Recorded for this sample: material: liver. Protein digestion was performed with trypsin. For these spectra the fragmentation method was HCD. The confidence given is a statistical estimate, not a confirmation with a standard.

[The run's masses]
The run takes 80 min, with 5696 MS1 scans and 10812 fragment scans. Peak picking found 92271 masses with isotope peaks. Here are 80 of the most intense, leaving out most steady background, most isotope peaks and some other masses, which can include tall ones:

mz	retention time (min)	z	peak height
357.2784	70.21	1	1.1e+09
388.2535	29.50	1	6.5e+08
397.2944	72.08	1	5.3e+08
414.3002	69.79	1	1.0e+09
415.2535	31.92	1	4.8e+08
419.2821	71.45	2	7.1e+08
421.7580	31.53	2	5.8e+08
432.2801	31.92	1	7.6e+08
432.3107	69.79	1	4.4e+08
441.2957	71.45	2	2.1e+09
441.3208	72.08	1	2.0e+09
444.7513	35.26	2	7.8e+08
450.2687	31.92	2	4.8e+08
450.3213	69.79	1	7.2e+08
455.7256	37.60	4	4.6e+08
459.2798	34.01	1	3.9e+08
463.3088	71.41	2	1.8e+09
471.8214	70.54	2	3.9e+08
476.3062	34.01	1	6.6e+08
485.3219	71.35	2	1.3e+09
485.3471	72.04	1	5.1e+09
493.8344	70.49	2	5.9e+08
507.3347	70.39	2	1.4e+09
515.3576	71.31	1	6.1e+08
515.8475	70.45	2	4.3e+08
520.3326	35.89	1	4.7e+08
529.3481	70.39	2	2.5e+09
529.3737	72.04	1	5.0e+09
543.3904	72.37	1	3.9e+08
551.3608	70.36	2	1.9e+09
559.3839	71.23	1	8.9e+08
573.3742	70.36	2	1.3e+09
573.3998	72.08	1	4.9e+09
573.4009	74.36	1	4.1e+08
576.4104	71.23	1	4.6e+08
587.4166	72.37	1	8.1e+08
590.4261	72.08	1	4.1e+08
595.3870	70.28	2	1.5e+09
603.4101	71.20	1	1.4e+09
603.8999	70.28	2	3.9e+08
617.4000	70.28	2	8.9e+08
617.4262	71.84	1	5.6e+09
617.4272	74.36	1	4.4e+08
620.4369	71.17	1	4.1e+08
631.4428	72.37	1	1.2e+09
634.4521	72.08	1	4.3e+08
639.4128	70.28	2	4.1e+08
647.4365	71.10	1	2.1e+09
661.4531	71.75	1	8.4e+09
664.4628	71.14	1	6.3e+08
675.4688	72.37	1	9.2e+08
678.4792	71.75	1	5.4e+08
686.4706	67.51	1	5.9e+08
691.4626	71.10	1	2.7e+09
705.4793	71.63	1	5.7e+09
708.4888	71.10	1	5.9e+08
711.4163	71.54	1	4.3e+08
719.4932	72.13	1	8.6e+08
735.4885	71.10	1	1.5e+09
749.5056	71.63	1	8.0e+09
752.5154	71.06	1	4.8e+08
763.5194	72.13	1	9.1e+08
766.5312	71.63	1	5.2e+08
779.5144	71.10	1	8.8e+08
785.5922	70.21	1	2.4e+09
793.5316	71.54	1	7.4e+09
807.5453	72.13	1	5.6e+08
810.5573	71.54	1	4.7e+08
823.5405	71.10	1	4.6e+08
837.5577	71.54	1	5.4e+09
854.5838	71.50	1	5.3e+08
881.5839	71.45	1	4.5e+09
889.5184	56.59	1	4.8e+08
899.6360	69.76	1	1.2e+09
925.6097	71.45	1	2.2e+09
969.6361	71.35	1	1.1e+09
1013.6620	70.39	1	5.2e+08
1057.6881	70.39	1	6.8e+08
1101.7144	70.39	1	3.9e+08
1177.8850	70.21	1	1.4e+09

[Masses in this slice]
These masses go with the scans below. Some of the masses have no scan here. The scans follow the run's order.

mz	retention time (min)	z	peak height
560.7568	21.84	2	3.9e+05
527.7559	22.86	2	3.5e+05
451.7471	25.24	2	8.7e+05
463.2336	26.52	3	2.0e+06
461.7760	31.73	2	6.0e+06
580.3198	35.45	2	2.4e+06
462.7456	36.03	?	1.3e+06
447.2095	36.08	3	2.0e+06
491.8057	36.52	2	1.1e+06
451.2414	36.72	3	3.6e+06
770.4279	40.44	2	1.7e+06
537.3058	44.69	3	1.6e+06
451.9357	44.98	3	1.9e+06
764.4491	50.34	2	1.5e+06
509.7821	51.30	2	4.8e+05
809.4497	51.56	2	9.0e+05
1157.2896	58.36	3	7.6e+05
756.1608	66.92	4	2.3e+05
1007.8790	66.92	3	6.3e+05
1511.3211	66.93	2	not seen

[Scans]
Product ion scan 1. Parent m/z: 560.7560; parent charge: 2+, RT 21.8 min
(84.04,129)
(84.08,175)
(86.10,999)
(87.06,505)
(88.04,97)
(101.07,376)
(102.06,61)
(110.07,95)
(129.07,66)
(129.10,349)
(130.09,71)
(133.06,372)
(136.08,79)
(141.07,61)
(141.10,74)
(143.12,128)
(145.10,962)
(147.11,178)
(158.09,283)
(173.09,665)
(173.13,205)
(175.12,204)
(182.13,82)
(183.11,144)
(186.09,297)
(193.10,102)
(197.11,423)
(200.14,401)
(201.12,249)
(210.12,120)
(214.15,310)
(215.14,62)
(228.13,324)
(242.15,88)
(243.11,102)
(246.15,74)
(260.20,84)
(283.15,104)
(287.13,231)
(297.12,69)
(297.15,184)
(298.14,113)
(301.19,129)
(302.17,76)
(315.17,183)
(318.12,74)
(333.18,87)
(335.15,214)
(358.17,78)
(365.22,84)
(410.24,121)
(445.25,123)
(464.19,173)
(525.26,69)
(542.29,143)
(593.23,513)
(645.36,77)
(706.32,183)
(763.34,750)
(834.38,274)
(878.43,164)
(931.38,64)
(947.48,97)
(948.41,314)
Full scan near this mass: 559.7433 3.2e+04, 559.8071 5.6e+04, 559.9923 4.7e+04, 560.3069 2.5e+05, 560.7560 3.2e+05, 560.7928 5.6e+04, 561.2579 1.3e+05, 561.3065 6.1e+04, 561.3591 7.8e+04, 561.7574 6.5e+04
Top hit: TANAGIEEC[Carbamidomethyl]R
Estimated confidence: 99%
Competing matches: n/a
Fragment matches: {"84.04": "imm(E-H2O)", "86.10": "imm(L/I)", "87.06": "imm(N)", "101.07": "internal AG-CO", "102.06": "imm(E)", "129.07": "internal AG", "145.10": "a2", "158.09": "y1-NH3", "173.09": "b2", "175.12": "y1", "186.09": "internal AN", "242.15": "internal AGI", "243.11": "internal NAG", "287.13": "b3", "318.12": "y2-NH3", "335.15": "y2", "358.17": "b4", "464.19": "y3", "593.23": "y4", "706.32": "y5", "763.34": "y6", "834.38": "y7", "948.41": "y8"}

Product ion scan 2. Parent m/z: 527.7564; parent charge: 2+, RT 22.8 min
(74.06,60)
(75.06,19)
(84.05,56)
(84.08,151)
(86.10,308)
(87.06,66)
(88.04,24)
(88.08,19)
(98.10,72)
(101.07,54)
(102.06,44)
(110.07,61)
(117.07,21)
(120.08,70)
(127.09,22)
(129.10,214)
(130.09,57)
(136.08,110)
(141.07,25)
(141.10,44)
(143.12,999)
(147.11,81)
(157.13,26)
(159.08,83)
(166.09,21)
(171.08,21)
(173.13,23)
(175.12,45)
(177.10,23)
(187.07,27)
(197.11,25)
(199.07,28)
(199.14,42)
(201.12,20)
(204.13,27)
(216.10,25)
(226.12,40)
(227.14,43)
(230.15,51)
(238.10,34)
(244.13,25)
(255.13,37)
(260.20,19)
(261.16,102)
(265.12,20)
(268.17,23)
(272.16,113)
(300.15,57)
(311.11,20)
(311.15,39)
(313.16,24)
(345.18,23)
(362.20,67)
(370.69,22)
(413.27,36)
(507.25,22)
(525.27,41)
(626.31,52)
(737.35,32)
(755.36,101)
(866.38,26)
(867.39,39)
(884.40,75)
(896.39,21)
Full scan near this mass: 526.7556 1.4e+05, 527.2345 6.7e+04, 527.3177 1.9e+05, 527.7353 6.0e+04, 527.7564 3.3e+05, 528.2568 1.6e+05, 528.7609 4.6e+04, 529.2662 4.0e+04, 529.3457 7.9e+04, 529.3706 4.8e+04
Top hit: [Carbamidomethyl]-LEETYTNK
Estimated confidence: 90%
Competing matches: n/a
Fragment matches: {"74.06": "imm(T)", "84.05": "imm(E-H2O)", "84.08": "imm(K-NH3)", "86.10": "imm(L/I)", "87.06": "imm(N)", "102.06": "imm(E)", "129.10": "y1-H2O", "130.09": "y1-NH3", "136.08": "imm(Y)", "143.12": "a1", "147.11": "y1", "216.10": "internal TN", "244.13": "y2-NH3", "261.16": "y2", "265.12": "internal TY", "272.16": "a2", "300.15": "b2", "345.18": "y3-NH3", "362.20": "y3", "507.25": "y4-H2O", "525.27": "y4", "626.31": "y5", "737.35": "y6-H2O", "755.36": "y6", "866.38": "y7-H2O", "884.40": "y7"}

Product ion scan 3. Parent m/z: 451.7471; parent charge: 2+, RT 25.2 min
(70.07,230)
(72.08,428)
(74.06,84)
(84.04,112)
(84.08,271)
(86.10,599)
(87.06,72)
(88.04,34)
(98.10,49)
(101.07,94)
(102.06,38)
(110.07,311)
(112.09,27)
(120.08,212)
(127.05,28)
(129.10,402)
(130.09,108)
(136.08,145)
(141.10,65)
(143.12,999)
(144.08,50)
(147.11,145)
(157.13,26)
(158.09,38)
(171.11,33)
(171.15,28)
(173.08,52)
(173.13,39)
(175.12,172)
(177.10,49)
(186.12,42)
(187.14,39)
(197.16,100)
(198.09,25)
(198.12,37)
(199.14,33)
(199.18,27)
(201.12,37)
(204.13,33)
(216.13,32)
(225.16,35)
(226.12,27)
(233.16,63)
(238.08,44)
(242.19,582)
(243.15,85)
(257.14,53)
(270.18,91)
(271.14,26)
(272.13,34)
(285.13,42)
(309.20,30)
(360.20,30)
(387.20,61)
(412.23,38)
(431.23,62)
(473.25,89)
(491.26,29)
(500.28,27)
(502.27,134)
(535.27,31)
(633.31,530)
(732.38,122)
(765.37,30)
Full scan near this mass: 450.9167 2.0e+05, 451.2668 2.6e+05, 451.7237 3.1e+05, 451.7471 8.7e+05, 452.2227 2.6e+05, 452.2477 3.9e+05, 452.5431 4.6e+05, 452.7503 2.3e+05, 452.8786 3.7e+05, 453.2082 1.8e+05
Top hit: [Carbamidomethyl]-LVMAAANR
Estimated confidence: 85%
Competing matches: n/a
Fragment matches: {"72.08": "imm(V)", "86.10": "imm(L/I)", "87.06": "imm(N)", "112.09": "imm(R-NH3)", "143.12": "a1", "158.09": "y1-NH3", "171.11": "b1", "175.12": "y1", "242.19": "a2", "270.18": "b2", "272.13": "y2-NH3", "360.20": "y3", "431.23": "y4", "502.27": "y5", "633.31": "y6", "732.38": "y7"}

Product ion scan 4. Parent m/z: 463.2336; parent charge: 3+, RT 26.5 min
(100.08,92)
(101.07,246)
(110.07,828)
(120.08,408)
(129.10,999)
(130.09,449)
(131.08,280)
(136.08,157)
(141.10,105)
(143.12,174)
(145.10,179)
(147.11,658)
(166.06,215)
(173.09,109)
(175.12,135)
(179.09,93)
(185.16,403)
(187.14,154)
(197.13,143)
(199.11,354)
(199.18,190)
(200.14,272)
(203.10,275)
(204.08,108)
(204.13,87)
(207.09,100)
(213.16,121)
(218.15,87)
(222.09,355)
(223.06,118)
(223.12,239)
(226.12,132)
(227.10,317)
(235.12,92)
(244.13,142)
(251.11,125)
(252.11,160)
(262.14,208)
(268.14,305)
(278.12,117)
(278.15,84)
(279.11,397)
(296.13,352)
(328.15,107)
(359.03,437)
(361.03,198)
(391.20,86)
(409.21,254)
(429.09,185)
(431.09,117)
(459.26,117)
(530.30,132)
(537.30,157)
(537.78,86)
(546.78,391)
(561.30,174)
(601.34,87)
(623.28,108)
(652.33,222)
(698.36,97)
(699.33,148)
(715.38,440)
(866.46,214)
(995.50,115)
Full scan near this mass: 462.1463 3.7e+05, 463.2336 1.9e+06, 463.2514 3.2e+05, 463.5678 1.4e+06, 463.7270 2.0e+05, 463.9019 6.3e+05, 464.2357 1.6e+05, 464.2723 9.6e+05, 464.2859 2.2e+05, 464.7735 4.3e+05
Top hit: [Carbamidomethyl]-THPETLDKFDK
Estimated confidence: 45%
Competing matches: TH[Carbamidomethyl]PETLDKFDK 25%
Fragment matches for the leading candidate: {"110.07": "imm(H)", "120.08": "imm(F)", "129.10": "y1-H2O", "130.09": "y1-NH3", "131.08": "a1", "147.11": "y1", "244.13": "y2-H2O", "262.14": "y2", "268.14": "a2", "278.12": "b2-H2O", "296.13": "b2", "328.15": "internal PET", "391.20": "y3-H2O", "409.21": "y3", "537.30": "y4", "537.78": "y9-H2O++", "546.78": "y9++", "623.28": "b5", "652.33": "y5", "866.46": "y7", "995.50": "y8"}

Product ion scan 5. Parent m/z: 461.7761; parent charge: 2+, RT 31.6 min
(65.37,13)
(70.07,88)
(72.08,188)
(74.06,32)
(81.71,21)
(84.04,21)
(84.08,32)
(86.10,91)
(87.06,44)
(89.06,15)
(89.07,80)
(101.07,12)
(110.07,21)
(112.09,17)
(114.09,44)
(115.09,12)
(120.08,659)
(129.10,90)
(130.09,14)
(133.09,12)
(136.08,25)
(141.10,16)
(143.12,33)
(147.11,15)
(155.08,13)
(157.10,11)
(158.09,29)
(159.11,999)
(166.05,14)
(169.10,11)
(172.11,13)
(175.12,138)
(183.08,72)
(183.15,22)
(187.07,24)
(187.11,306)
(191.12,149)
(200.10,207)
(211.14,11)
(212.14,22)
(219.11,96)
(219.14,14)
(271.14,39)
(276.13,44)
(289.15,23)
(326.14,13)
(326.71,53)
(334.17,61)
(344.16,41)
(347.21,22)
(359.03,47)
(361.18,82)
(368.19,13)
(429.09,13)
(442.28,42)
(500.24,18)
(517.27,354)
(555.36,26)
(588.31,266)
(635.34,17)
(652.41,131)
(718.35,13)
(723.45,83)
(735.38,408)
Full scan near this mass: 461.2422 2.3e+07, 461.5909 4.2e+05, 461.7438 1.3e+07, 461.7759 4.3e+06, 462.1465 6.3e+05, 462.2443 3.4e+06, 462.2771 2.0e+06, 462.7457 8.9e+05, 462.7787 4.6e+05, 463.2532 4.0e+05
Top hit: AQAPLGPLR
Estimated confidence: 99%
Competing matches: n/a
Fragment matches: {"70.07": "imm(P)", "84.04": "imm(Q-NH3)", "86.10": "imm(L/I)", "101.07": "imm(Q)", "112.09": "imm(R-NH3)", "158.09": "y1-NH3", "172.11": "a2", "175.12": "y1", "183.08": "b2-NH3", "200.10": "b2", "271.14": "b3", "326.71": "y6++", "368.19": "b4", "442.28": "y4", "555.36": "y5", "635.34": "b7", "652.41": "y6", "723.45": "y7"}

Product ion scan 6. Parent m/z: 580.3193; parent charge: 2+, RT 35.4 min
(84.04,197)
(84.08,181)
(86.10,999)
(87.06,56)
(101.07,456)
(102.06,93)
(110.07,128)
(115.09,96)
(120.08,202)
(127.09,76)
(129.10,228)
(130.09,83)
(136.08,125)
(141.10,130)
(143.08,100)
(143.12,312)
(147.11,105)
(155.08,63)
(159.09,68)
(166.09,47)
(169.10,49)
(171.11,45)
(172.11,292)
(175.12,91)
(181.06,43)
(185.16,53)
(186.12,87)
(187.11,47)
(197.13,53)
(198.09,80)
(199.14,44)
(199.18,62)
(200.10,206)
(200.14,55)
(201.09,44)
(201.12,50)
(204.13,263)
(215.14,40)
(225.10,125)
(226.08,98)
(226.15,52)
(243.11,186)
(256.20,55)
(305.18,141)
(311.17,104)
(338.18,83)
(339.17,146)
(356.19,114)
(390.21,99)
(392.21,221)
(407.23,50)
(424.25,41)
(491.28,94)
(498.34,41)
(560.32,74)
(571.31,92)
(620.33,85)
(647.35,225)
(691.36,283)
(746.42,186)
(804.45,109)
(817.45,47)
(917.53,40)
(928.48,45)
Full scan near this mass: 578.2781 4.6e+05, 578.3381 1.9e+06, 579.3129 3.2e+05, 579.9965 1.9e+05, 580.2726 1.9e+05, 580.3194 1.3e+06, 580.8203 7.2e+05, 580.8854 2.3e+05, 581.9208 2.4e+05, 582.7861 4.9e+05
Top hit: no peptide assigned

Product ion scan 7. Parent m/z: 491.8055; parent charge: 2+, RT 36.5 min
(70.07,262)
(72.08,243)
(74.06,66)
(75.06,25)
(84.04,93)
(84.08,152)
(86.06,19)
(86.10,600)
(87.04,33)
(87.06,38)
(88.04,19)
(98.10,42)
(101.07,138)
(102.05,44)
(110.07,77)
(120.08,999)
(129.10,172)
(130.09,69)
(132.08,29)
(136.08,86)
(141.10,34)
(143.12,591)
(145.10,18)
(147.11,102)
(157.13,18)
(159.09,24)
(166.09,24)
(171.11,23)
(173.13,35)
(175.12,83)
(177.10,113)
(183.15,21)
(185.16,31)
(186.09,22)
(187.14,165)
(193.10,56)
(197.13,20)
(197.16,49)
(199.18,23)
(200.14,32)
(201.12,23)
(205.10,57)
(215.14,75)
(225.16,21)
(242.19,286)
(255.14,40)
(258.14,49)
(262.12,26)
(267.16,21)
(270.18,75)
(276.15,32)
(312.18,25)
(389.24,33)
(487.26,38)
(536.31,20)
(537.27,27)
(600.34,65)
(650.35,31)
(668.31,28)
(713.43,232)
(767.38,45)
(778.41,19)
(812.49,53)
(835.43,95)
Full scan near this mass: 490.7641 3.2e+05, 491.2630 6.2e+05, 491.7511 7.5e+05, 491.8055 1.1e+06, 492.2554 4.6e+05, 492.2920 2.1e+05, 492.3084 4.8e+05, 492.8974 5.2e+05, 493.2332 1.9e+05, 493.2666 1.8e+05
Top hit: [Carbamidomethyl]-LVLINTPR
Estimated confidence: 70%
Competing matches: n/a
Fragment matches: {"70.07": "imm(P)", "72.08": "imm(V)", "74.06": "imm(T)", "86.10": "imm(L/I)", "87.06": "imm(N)", "143.12": "a1", "171.11": "b1", "175.12": "y1", "242.19": "a2", "255.14": "y2-NH3", "270.18": "b2", "487.26": "y4", "600.34": "y5", "713.43": "y6", "812.49": "y7"}

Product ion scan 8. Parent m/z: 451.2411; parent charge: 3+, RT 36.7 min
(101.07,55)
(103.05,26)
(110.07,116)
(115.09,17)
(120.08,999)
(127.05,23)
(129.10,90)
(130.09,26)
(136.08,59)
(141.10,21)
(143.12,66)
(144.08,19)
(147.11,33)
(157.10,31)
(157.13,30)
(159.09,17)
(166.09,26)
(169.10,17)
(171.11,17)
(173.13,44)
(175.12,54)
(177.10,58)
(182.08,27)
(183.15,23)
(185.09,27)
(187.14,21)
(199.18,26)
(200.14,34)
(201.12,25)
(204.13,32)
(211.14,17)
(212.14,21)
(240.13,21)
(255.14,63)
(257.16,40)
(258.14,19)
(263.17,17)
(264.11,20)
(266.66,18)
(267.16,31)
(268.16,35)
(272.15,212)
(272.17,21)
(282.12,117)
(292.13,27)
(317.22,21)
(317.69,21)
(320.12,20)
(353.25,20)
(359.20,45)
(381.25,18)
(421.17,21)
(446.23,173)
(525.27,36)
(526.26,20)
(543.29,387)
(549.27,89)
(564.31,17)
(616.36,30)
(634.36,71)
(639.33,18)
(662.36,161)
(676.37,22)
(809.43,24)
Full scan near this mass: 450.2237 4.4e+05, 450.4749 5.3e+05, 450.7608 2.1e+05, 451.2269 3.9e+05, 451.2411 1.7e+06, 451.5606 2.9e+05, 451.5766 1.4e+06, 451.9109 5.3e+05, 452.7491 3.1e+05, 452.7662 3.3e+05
Top hit: SGHPLGLFPSSPR
Estimated confidence: 99%
Competing matches: n/a
Fragment matches: {"110.07": "imm(H)", "120.08": "imm(F)", "127.05": "b2-H2O", "143.12": "internal LG-CO", "157.10": "internal PS-CO", "171.11": "internal LG", "175.12": "y1", "183.15": "internal PL-CO", "185.09": "internal PS", "211.14": "internal PL", "255.14": "y2-NH3", "264.11": "b3-H2O", "268.16": "internal PLG", "272.15": "y5++", "272.17": "y2", "282.12": "b3", "359.20": "y3", "381.25": "internal PLGL", "446.23": "y4", "525.27": "y5-H2O", "526.26": "y5-NH3", "543.29": "y5", "549.27": "b6", "634.36": "a7", "662.36": "b7", "809.43": "b8"}

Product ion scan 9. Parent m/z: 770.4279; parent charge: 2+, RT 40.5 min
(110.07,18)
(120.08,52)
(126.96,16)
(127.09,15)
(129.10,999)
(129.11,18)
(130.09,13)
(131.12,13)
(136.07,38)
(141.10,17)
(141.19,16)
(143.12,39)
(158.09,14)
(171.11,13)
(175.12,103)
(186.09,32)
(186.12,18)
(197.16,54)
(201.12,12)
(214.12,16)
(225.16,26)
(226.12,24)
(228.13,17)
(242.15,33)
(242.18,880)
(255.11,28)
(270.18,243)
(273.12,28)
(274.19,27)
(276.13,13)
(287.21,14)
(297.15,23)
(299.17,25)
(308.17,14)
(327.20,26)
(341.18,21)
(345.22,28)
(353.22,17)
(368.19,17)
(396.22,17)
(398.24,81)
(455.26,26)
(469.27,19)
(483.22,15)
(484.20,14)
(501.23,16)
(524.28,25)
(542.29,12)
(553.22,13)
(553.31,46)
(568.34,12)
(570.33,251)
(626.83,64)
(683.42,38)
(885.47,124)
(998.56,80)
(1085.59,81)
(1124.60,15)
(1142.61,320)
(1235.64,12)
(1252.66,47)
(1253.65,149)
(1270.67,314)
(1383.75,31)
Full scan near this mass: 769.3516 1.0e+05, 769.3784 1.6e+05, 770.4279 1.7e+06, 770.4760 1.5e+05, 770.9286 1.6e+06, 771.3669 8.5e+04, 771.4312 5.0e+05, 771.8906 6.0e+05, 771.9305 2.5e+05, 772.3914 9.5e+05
Top hit: [Carbamidomethyl]-VIQGSLDSLPQAVR
Estimated confidence: 80%
Competing matches: n/a
Fragment matches: {"129.10": "a1", "143.12": "internal AV-CO", "158.09": "y1-NH3", "171.11": "internal AV", "175.12": "y1", "186.09": "internal QG", "201.12": "internal SL", "226.12": "internal PQ", "242.15": "internal IQ", "242.18": "a2", "255.11": "internal QGS-H2O", "270.18": "b2", "273.12": "internal QGS", "274.19": "y2", "297.15": "internal PQA", "299.17": "internal IQG", "345.22": "y3", "396.22": "internal PQAV", "398.24": "b3", "455.26": "b4", "524.28": "b5-H2O", "542.29": "b5", "553.31": "y5-NH3", "570.33": "y5", "626.83": "y12-H2O++", "683.42": "y6", "885.47": "y8", "998.56": "y9", "1085.59": "y10", "1124.60": "y11-H2O", "1142.61": "y11", "1252.66": "y12-H2O", "1253.65": "y12-NH3", "1270.67": "y12", "1383.75": "y13"}

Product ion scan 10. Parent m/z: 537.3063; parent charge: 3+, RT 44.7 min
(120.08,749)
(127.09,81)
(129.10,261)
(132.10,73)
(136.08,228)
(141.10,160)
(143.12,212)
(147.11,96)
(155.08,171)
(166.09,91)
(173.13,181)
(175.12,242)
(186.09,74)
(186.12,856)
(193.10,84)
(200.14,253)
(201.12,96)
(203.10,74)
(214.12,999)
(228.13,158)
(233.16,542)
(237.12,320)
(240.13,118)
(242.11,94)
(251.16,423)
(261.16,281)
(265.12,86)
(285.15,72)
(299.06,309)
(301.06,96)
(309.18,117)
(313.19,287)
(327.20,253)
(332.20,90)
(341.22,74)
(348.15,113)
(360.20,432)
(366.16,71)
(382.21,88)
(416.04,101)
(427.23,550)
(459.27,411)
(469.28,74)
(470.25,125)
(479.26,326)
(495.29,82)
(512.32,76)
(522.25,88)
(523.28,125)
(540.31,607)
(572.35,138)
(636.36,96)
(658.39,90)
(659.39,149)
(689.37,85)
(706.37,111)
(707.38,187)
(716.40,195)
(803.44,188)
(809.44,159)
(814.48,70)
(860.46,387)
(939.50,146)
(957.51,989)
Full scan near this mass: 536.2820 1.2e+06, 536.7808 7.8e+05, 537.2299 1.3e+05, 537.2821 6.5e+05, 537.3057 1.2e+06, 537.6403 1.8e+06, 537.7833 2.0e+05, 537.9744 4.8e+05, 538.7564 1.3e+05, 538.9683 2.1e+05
Top hit: [Carbamidomethyl]-GVVNILPGSGSLVGQR
Estimated confidence: 75%
Competing matches: n/a
Fragment matches: {"127.09": "internal PG-CO", "155.08": "internal PG", "173.13": "internal SL-CO", "175.12": "y1", "186.09": "internal GQ", "186.12": "a2", "200.14": "internal NI-CO", "201.12": "internal SL", "214.12": "b2", "228.13": "internal NI", "242.11": "internal PGS", "285.15": "internal VGQ", "313.19": "b3", "327.20": "internal VNI", "341.22": "internal NIL", "360.20": "y3", "427.23": "b4", "459.27": "y4", "470.25": "y10-H2O++", "479.26": "y10++", "512.32": "a5", "540.31": "b5", "572.35": "y5", "659.39": "y6", "716.40": "y7", "803.44": "y8", "860.46": "y9", "939.50": "y10-H2O", "957.51": "y10"}

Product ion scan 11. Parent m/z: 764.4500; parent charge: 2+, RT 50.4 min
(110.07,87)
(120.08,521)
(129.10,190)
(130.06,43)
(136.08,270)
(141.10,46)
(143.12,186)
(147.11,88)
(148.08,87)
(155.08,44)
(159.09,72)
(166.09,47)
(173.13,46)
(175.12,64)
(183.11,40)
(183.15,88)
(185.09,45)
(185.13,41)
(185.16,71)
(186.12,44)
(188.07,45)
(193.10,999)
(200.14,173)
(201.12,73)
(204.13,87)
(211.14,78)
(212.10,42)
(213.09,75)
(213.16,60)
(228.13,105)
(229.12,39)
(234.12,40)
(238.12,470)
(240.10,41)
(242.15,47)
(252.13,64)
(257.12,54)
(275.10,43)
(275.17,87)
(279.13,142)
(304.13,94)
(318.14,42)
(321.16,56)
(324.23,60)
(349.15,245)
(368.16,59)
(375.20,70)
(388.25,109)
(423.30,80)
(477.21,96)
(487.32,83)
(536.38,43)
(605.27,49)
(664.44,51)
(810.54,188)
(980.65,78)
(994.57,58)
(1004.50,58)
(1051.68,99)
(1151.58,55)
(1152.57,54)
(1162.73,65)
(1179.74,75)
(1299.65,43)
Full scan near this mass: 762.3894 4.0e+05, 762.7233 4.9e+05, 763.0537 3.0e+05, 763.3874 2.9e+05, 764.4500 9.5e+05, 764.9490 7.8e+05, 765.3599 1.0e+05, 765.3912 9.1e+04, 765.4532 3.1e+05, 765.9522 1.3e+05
Top hit: [Carbamidomethyl]-YQQAGLPLIVLAGK
Estimated confidence: 75%
Competing matches: n/a
Fragment matches: {"129.10": "y1-H2O", "136.08": "imm(Y)", "147.11": "y1", "186.12": "y2-H2O", "193.10": "a1", "204.13": "y2", "242.15": "internal AGL", "257.12": "internal QAG", "275.17": "y3", "321.16": "a2", "324.23": "internal LPL", "349.15": "b2", "388.25": "y4", "423.30": "internal PLIV", "477.21": "b3", "487.32": "y5", "536.38": "internal PLIVL", "605.27": "b5", "810.54": "y8", "980.65": "y10", "1051.68": "y11", "1162.73": "y12-NH3", "1179.74": "y12"}

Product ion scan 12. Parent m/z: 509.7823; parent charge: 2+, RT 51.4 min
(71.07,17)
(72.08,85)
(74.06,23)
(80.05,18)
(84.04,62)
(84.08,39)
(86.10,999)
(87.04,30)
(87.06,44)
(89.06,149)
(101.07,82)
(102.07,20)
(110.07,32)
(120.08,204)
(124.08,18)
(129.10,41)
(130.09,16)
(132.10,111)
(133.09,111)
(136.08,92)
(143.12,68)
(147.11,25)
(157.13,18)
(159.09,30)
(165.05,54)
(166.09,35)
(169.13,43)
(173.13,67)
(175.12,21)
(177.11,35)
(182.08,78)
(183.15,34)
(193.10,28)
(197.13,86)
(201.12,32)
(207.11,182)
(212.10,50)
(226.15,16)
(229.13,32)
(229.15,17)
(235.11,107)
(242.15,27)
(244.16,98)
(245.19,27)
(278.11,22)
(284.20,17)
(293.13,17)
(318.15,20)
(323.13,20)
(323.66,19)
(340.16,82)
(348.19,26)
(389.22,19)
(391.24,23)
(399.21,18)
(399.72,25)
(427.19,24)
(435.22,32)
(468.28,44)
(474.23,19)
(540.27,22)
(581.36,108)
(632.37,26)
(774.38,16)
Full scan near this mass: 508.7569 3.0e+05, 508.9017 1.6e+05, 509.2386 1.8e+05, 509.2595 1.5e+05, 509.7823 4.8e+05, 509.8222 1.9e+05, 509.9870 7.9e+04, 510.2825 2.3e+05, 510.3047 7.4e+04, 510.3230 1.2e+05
Top hit: SFLSPNQIL
Estimated confidence: 50%
Competing matches: n/a
Fragment matches: {"84.04": "imm(Q-NH3)", "86.10": "imm(L/I)", "87.06": "imm(N)", "101.07": "imm(Q)", "120.08": "imm(F)", "132.10": "y1", "173.13": "internal LS-CO", "201.12": "internal LS", "207.11": "a2", "212.10": "internal PN", "235.11": "b2", "242.15": "internal QI", "245.19": "y2", "340.16": "internal PNQ", "348.19": "b3", "435.22": "b4", "774.38": "b7"}

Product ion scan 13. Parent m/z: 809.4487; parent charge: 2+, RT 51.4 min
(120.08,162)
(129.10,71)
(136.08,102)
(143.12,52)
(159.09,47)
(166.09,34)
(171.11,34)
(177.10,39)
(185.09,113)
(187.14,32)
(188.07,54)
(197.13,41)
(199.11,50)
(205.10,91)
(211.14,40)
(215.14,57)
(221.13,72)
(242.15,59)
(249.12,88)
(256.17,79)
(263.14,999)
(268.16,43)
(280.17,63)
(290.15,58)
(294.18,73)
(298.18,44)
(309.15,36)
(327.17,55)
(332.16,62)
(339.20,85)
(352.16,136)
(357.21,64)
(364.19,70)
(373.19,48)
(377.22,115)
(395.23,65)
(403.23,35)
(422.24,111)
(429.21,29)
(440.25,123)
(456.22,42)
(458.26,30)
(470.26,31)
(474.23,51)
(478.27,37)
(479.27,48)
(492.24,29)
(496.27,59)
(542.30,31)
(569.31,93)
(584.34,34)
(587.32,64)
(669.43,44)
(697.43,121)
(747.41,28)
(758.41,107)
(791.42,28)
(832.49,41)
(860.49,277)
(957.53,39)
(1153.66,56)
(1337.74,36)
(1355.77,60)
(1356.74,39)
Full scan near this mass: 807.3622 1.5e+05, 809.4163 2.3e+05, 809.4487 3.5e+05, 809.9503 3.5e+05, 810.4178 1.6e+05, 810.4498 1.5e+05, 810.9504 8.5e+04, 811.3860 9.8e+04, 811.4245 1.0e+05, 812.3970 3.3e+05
Top hit: KVDIAGIYPPVTTPF
Estimated confidence: 99%
Competing matches: n/a
Fragment matches: {"120.08": "imm(F)", "136.08": "imm(Y)", "143.12": "internal GI-CO", "166.09": "y1", "171.11": "internal GI", "197.13": "internal PV", "199.11": "internal TP", "211.14": "b2-NH3", "242.15": "internal IAG", "263.14": "y2", "280.17": "internal PVT-H2O", "294.18": "internal PPV", "298.18": "internal PVT", "364.19": "y3", "395.23": "internal PPVT", "422.24": "b8-NH3++", "479.27": "b9++", "496.27": "internal PPVTT", "584.34": "b6", "669.43": "a7", "697.43": "b7", "758.41": "y7", "832.49": "a8", "860.49": "b8", "957.53": "b9", "1153.66": "b11", "1337.74": "b13-H2O", "1355.77": "b13"}

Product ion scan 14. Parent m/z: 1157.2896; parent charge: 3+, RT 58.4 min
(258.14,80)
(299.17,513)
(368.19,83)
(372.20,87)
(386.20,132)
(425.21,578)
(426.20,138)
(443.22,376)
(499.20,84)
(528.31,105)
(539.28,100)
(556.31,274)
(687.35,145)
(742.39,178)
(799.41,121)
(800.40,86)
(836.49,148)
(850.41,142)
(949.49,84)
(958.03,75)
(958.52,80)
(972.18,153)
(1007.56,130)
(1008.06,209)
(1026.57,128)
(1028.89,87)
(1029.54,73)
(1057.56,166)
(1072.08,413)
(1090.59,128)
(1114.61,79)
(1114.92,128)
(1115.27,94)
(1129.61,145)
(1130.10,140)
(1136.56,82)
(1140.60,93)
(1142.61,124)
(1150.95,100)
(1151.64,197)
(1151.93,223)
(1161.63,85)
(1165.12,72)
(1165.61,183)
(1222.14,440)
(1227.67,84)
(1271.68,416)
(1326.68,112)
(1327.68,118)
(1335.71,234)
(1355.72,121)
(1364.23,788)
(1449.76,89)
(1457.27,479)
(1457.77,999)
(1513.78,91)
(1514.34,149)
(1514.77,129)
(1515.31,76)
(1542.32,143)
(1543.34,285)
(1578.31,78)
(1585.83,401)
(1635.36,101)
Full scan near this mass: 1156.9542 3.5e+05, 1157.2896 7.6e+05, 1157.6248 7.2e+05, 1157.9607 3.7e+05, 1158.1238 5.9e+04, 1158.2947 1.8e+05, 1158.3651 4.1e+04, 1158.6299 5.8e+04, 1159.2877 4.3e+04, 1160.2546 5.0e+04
Top hit: QAPAPTAHAALPHLLHASGRTLEAVQDLLEQGR with an M+1 precursor
Estimated confidence: 55%
Competing matches: n/a
Fragment matches: {"368.19": "b4", "1029.54": "b11", "1057.56": "y9", "1090.59": "y31+++", "1150.95": "parent-H2O+++", "1542.32": "y29-H2O++", "1578.31": "y30-NH3++", "1635.36": "y31++"}

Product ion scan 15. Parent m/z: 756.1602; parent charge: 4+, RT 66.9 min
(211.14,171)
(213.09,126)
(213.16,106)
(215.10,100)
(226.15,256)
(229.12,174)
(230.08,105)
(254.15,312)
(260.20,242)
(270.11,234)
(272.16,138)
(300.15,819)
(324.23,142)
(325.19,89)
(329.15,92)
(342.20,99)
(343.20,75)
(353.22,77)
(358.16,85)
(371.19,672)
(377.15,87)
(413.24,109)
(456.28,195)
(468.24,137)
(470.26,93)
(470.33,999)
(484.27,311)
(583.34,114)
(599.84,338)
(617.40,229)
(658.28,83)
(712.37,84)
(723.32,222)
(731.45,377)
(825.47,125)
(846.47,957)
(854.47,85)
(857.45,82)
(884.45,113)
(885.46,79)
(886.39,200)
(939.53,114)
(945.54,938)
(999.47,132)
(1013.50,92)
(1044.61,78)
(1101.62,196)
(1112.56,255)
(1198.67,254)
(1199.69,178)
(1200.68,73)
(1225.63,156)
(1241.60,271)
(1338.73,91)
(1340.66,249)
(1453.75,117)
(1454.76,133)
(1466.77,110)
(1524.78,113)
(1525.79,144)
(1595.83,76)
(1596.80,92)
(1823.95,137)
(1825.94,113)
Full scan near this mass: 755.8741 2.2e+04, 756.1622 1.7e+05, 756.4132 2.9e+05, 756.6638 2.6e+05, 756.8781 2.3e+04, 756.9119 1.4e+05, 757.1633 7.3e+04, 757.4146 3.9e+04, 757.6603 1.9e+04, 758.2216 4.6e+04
Top hit: ADIALVELLYHVEELDPGVVDNFPLLK
Estimated confidence: 99%
Competing matches: n/a
Fragment matches: {"211.14": "internal PL", "213.09": "internal DP", "213.16": "internal LV", "215.10": "internal VD", "229.12": "internal DI", "230.08": "internal DN", "254.15": "internal PGV", "260.20": "y2", "270.11": "internal DPG", "272.16": "a3", "300.15": "b3", "324.23": "internal PLL", "329.15": "internal VDN", "342.20": "internal LVE", "343.20": "a4", "353.22": "internal PGVV", "358.16": "internal VEE", "371.19": "b4", "377.15": "internal DNF", "413.24": "internal DIAL", "456.28": "a5", "468.24": "internal PGVVD", "470.33": "y4", "484.27": "b5", "583.34": "b6", "599.84": "y11++", "617.40": "y5", "731.45": "y6", "825.47": "b8", "846.47": "y7", "945.54": "y8", "1044.61": "y9", "1101.62": "b10", "1198.67": "y11", "1466.77": "b13", "1595.83": "b14", "1823.95": "b16"}

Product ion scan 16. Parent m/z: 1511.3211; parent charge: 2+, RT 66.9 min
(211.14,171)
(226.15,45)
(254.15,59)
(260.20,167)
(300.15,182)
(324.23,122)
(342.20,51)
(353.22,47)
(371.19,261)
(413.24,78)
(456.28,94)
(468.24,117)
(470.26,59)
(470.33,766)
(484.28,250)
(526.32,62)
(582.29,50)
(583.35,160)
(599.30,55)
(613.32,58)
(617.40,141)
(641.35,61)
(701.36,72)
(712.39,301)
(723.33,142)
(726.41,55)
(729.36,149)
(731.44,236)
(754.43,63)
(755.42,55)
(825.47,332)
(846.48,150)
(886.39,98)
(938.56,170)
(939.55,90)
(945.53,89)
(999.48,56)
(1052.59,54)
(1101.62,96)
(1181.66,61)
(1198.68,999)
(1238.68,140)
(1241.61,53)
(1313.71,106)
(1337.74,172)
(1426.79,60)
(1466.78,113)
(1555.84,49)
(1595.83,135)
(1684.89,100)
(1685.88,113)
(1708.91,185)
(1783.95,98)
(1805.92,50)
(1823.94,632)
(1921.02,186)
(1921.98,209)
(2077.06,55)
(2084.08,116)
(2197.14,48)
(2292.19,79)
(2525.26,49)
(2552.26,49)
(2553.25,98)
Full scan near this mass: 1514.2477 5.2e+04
Same neutral mass as scan 15, in a different charge state and at about the same time. The peaks in common include scan 15's b16, y2, y4, y5, y6, y7, y8 and y11.
Top hit: ADIALVELLYHVEELDPGVVDNFPLLK
Estimated confidence: 90%
Competing matches: n/a
Fragment matches: {"211.14": "internal PL", "254.15": "internal PGV", "260.20": "y2", "300.15": "b3", "324.23": "internal PLL", "342.20": "internal LVE", "353.22": "internal PGVV", "371.19": "b4", "413.24": "internal DIAL", "456.28": "a5", "468.24": "internal PGVVD", "470.33": "y4", "484.28": "b5", "582.29": "internal PGVVDN", "583.35": "b6", "617.40": "y5", "712.39": "b7", "731.44": "y6", "825.47": "b8", "846.48": "y7", "938.56": "b9", "945.53": "y8", "1101.62": "b10", "1181.66": "y11-NH3", "1198.68": "y11", "1238.68": "b11", "1313.71": "y12", "1337.74": "b12", "1426.79": "y13", "1466.78": "b13", "1555.84": "y14", "1595.83": "b14", "1684.89": "y15", "1708.91": "b15", "1783.95": "y16", "1805.92": "b16-H2O", "1823.94": "b16", "1921.02": "b17", "2077.06": "b19", "2084.08": "y18", "2197.14": "y19", "2292.19": "y20-H2O", "2552.26": "b23", "2553.25": "b23 isotope"}

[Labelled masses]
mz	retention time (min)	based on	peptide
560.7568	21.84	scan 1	TANAGIEEC[Carbamidomethyl]R
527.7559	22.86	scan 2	[Carbamidomethyl]-LEETYTNK
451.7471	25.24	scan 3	[Carbamidomethyl]-LVMAAANR
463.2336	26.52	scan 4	[Carbamidomethyl]-THPETLDKFDK (only a guess)
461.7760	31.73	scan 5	AQAPLGPLR
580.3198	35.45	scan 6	no label
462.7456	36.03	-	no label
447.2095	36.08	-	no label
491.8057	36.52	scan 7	[Carbamidomethyl]-LVLINTPR (uncertain)
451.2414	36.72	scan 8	SGHPLGLFPSSPR
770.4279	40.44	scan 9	[Carbamidomethyl]-VIQGSLDSLPQAVR (uncertain)
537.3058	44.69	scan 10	[Carbamidomethyl]-GVVNILPGSGSLVGQR (uncertain)
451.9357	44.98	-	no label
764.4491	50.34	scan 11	[Carbamidomethyl]-YQQAGLPLIVLAGK (uncertain)
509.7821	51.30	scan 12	SFLSPNQIL (only a guess)
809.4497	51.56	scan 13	KVDIAGIYPPVTTPF
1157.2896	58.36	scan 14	QAPAPTAHAALPHLLHASGRTLEAVQDLLEQGR with an M+1 precursor (uncertain)
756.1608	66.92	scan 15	ADIALVELLYHVEELDPGVVDNFPLLK
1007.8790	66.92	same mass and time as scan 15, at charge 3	ADIALVELLYHVEELDPGVVDNFPLLK
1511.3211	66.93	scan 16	ADIALVELLYHVEELDPGVVDNFPLLK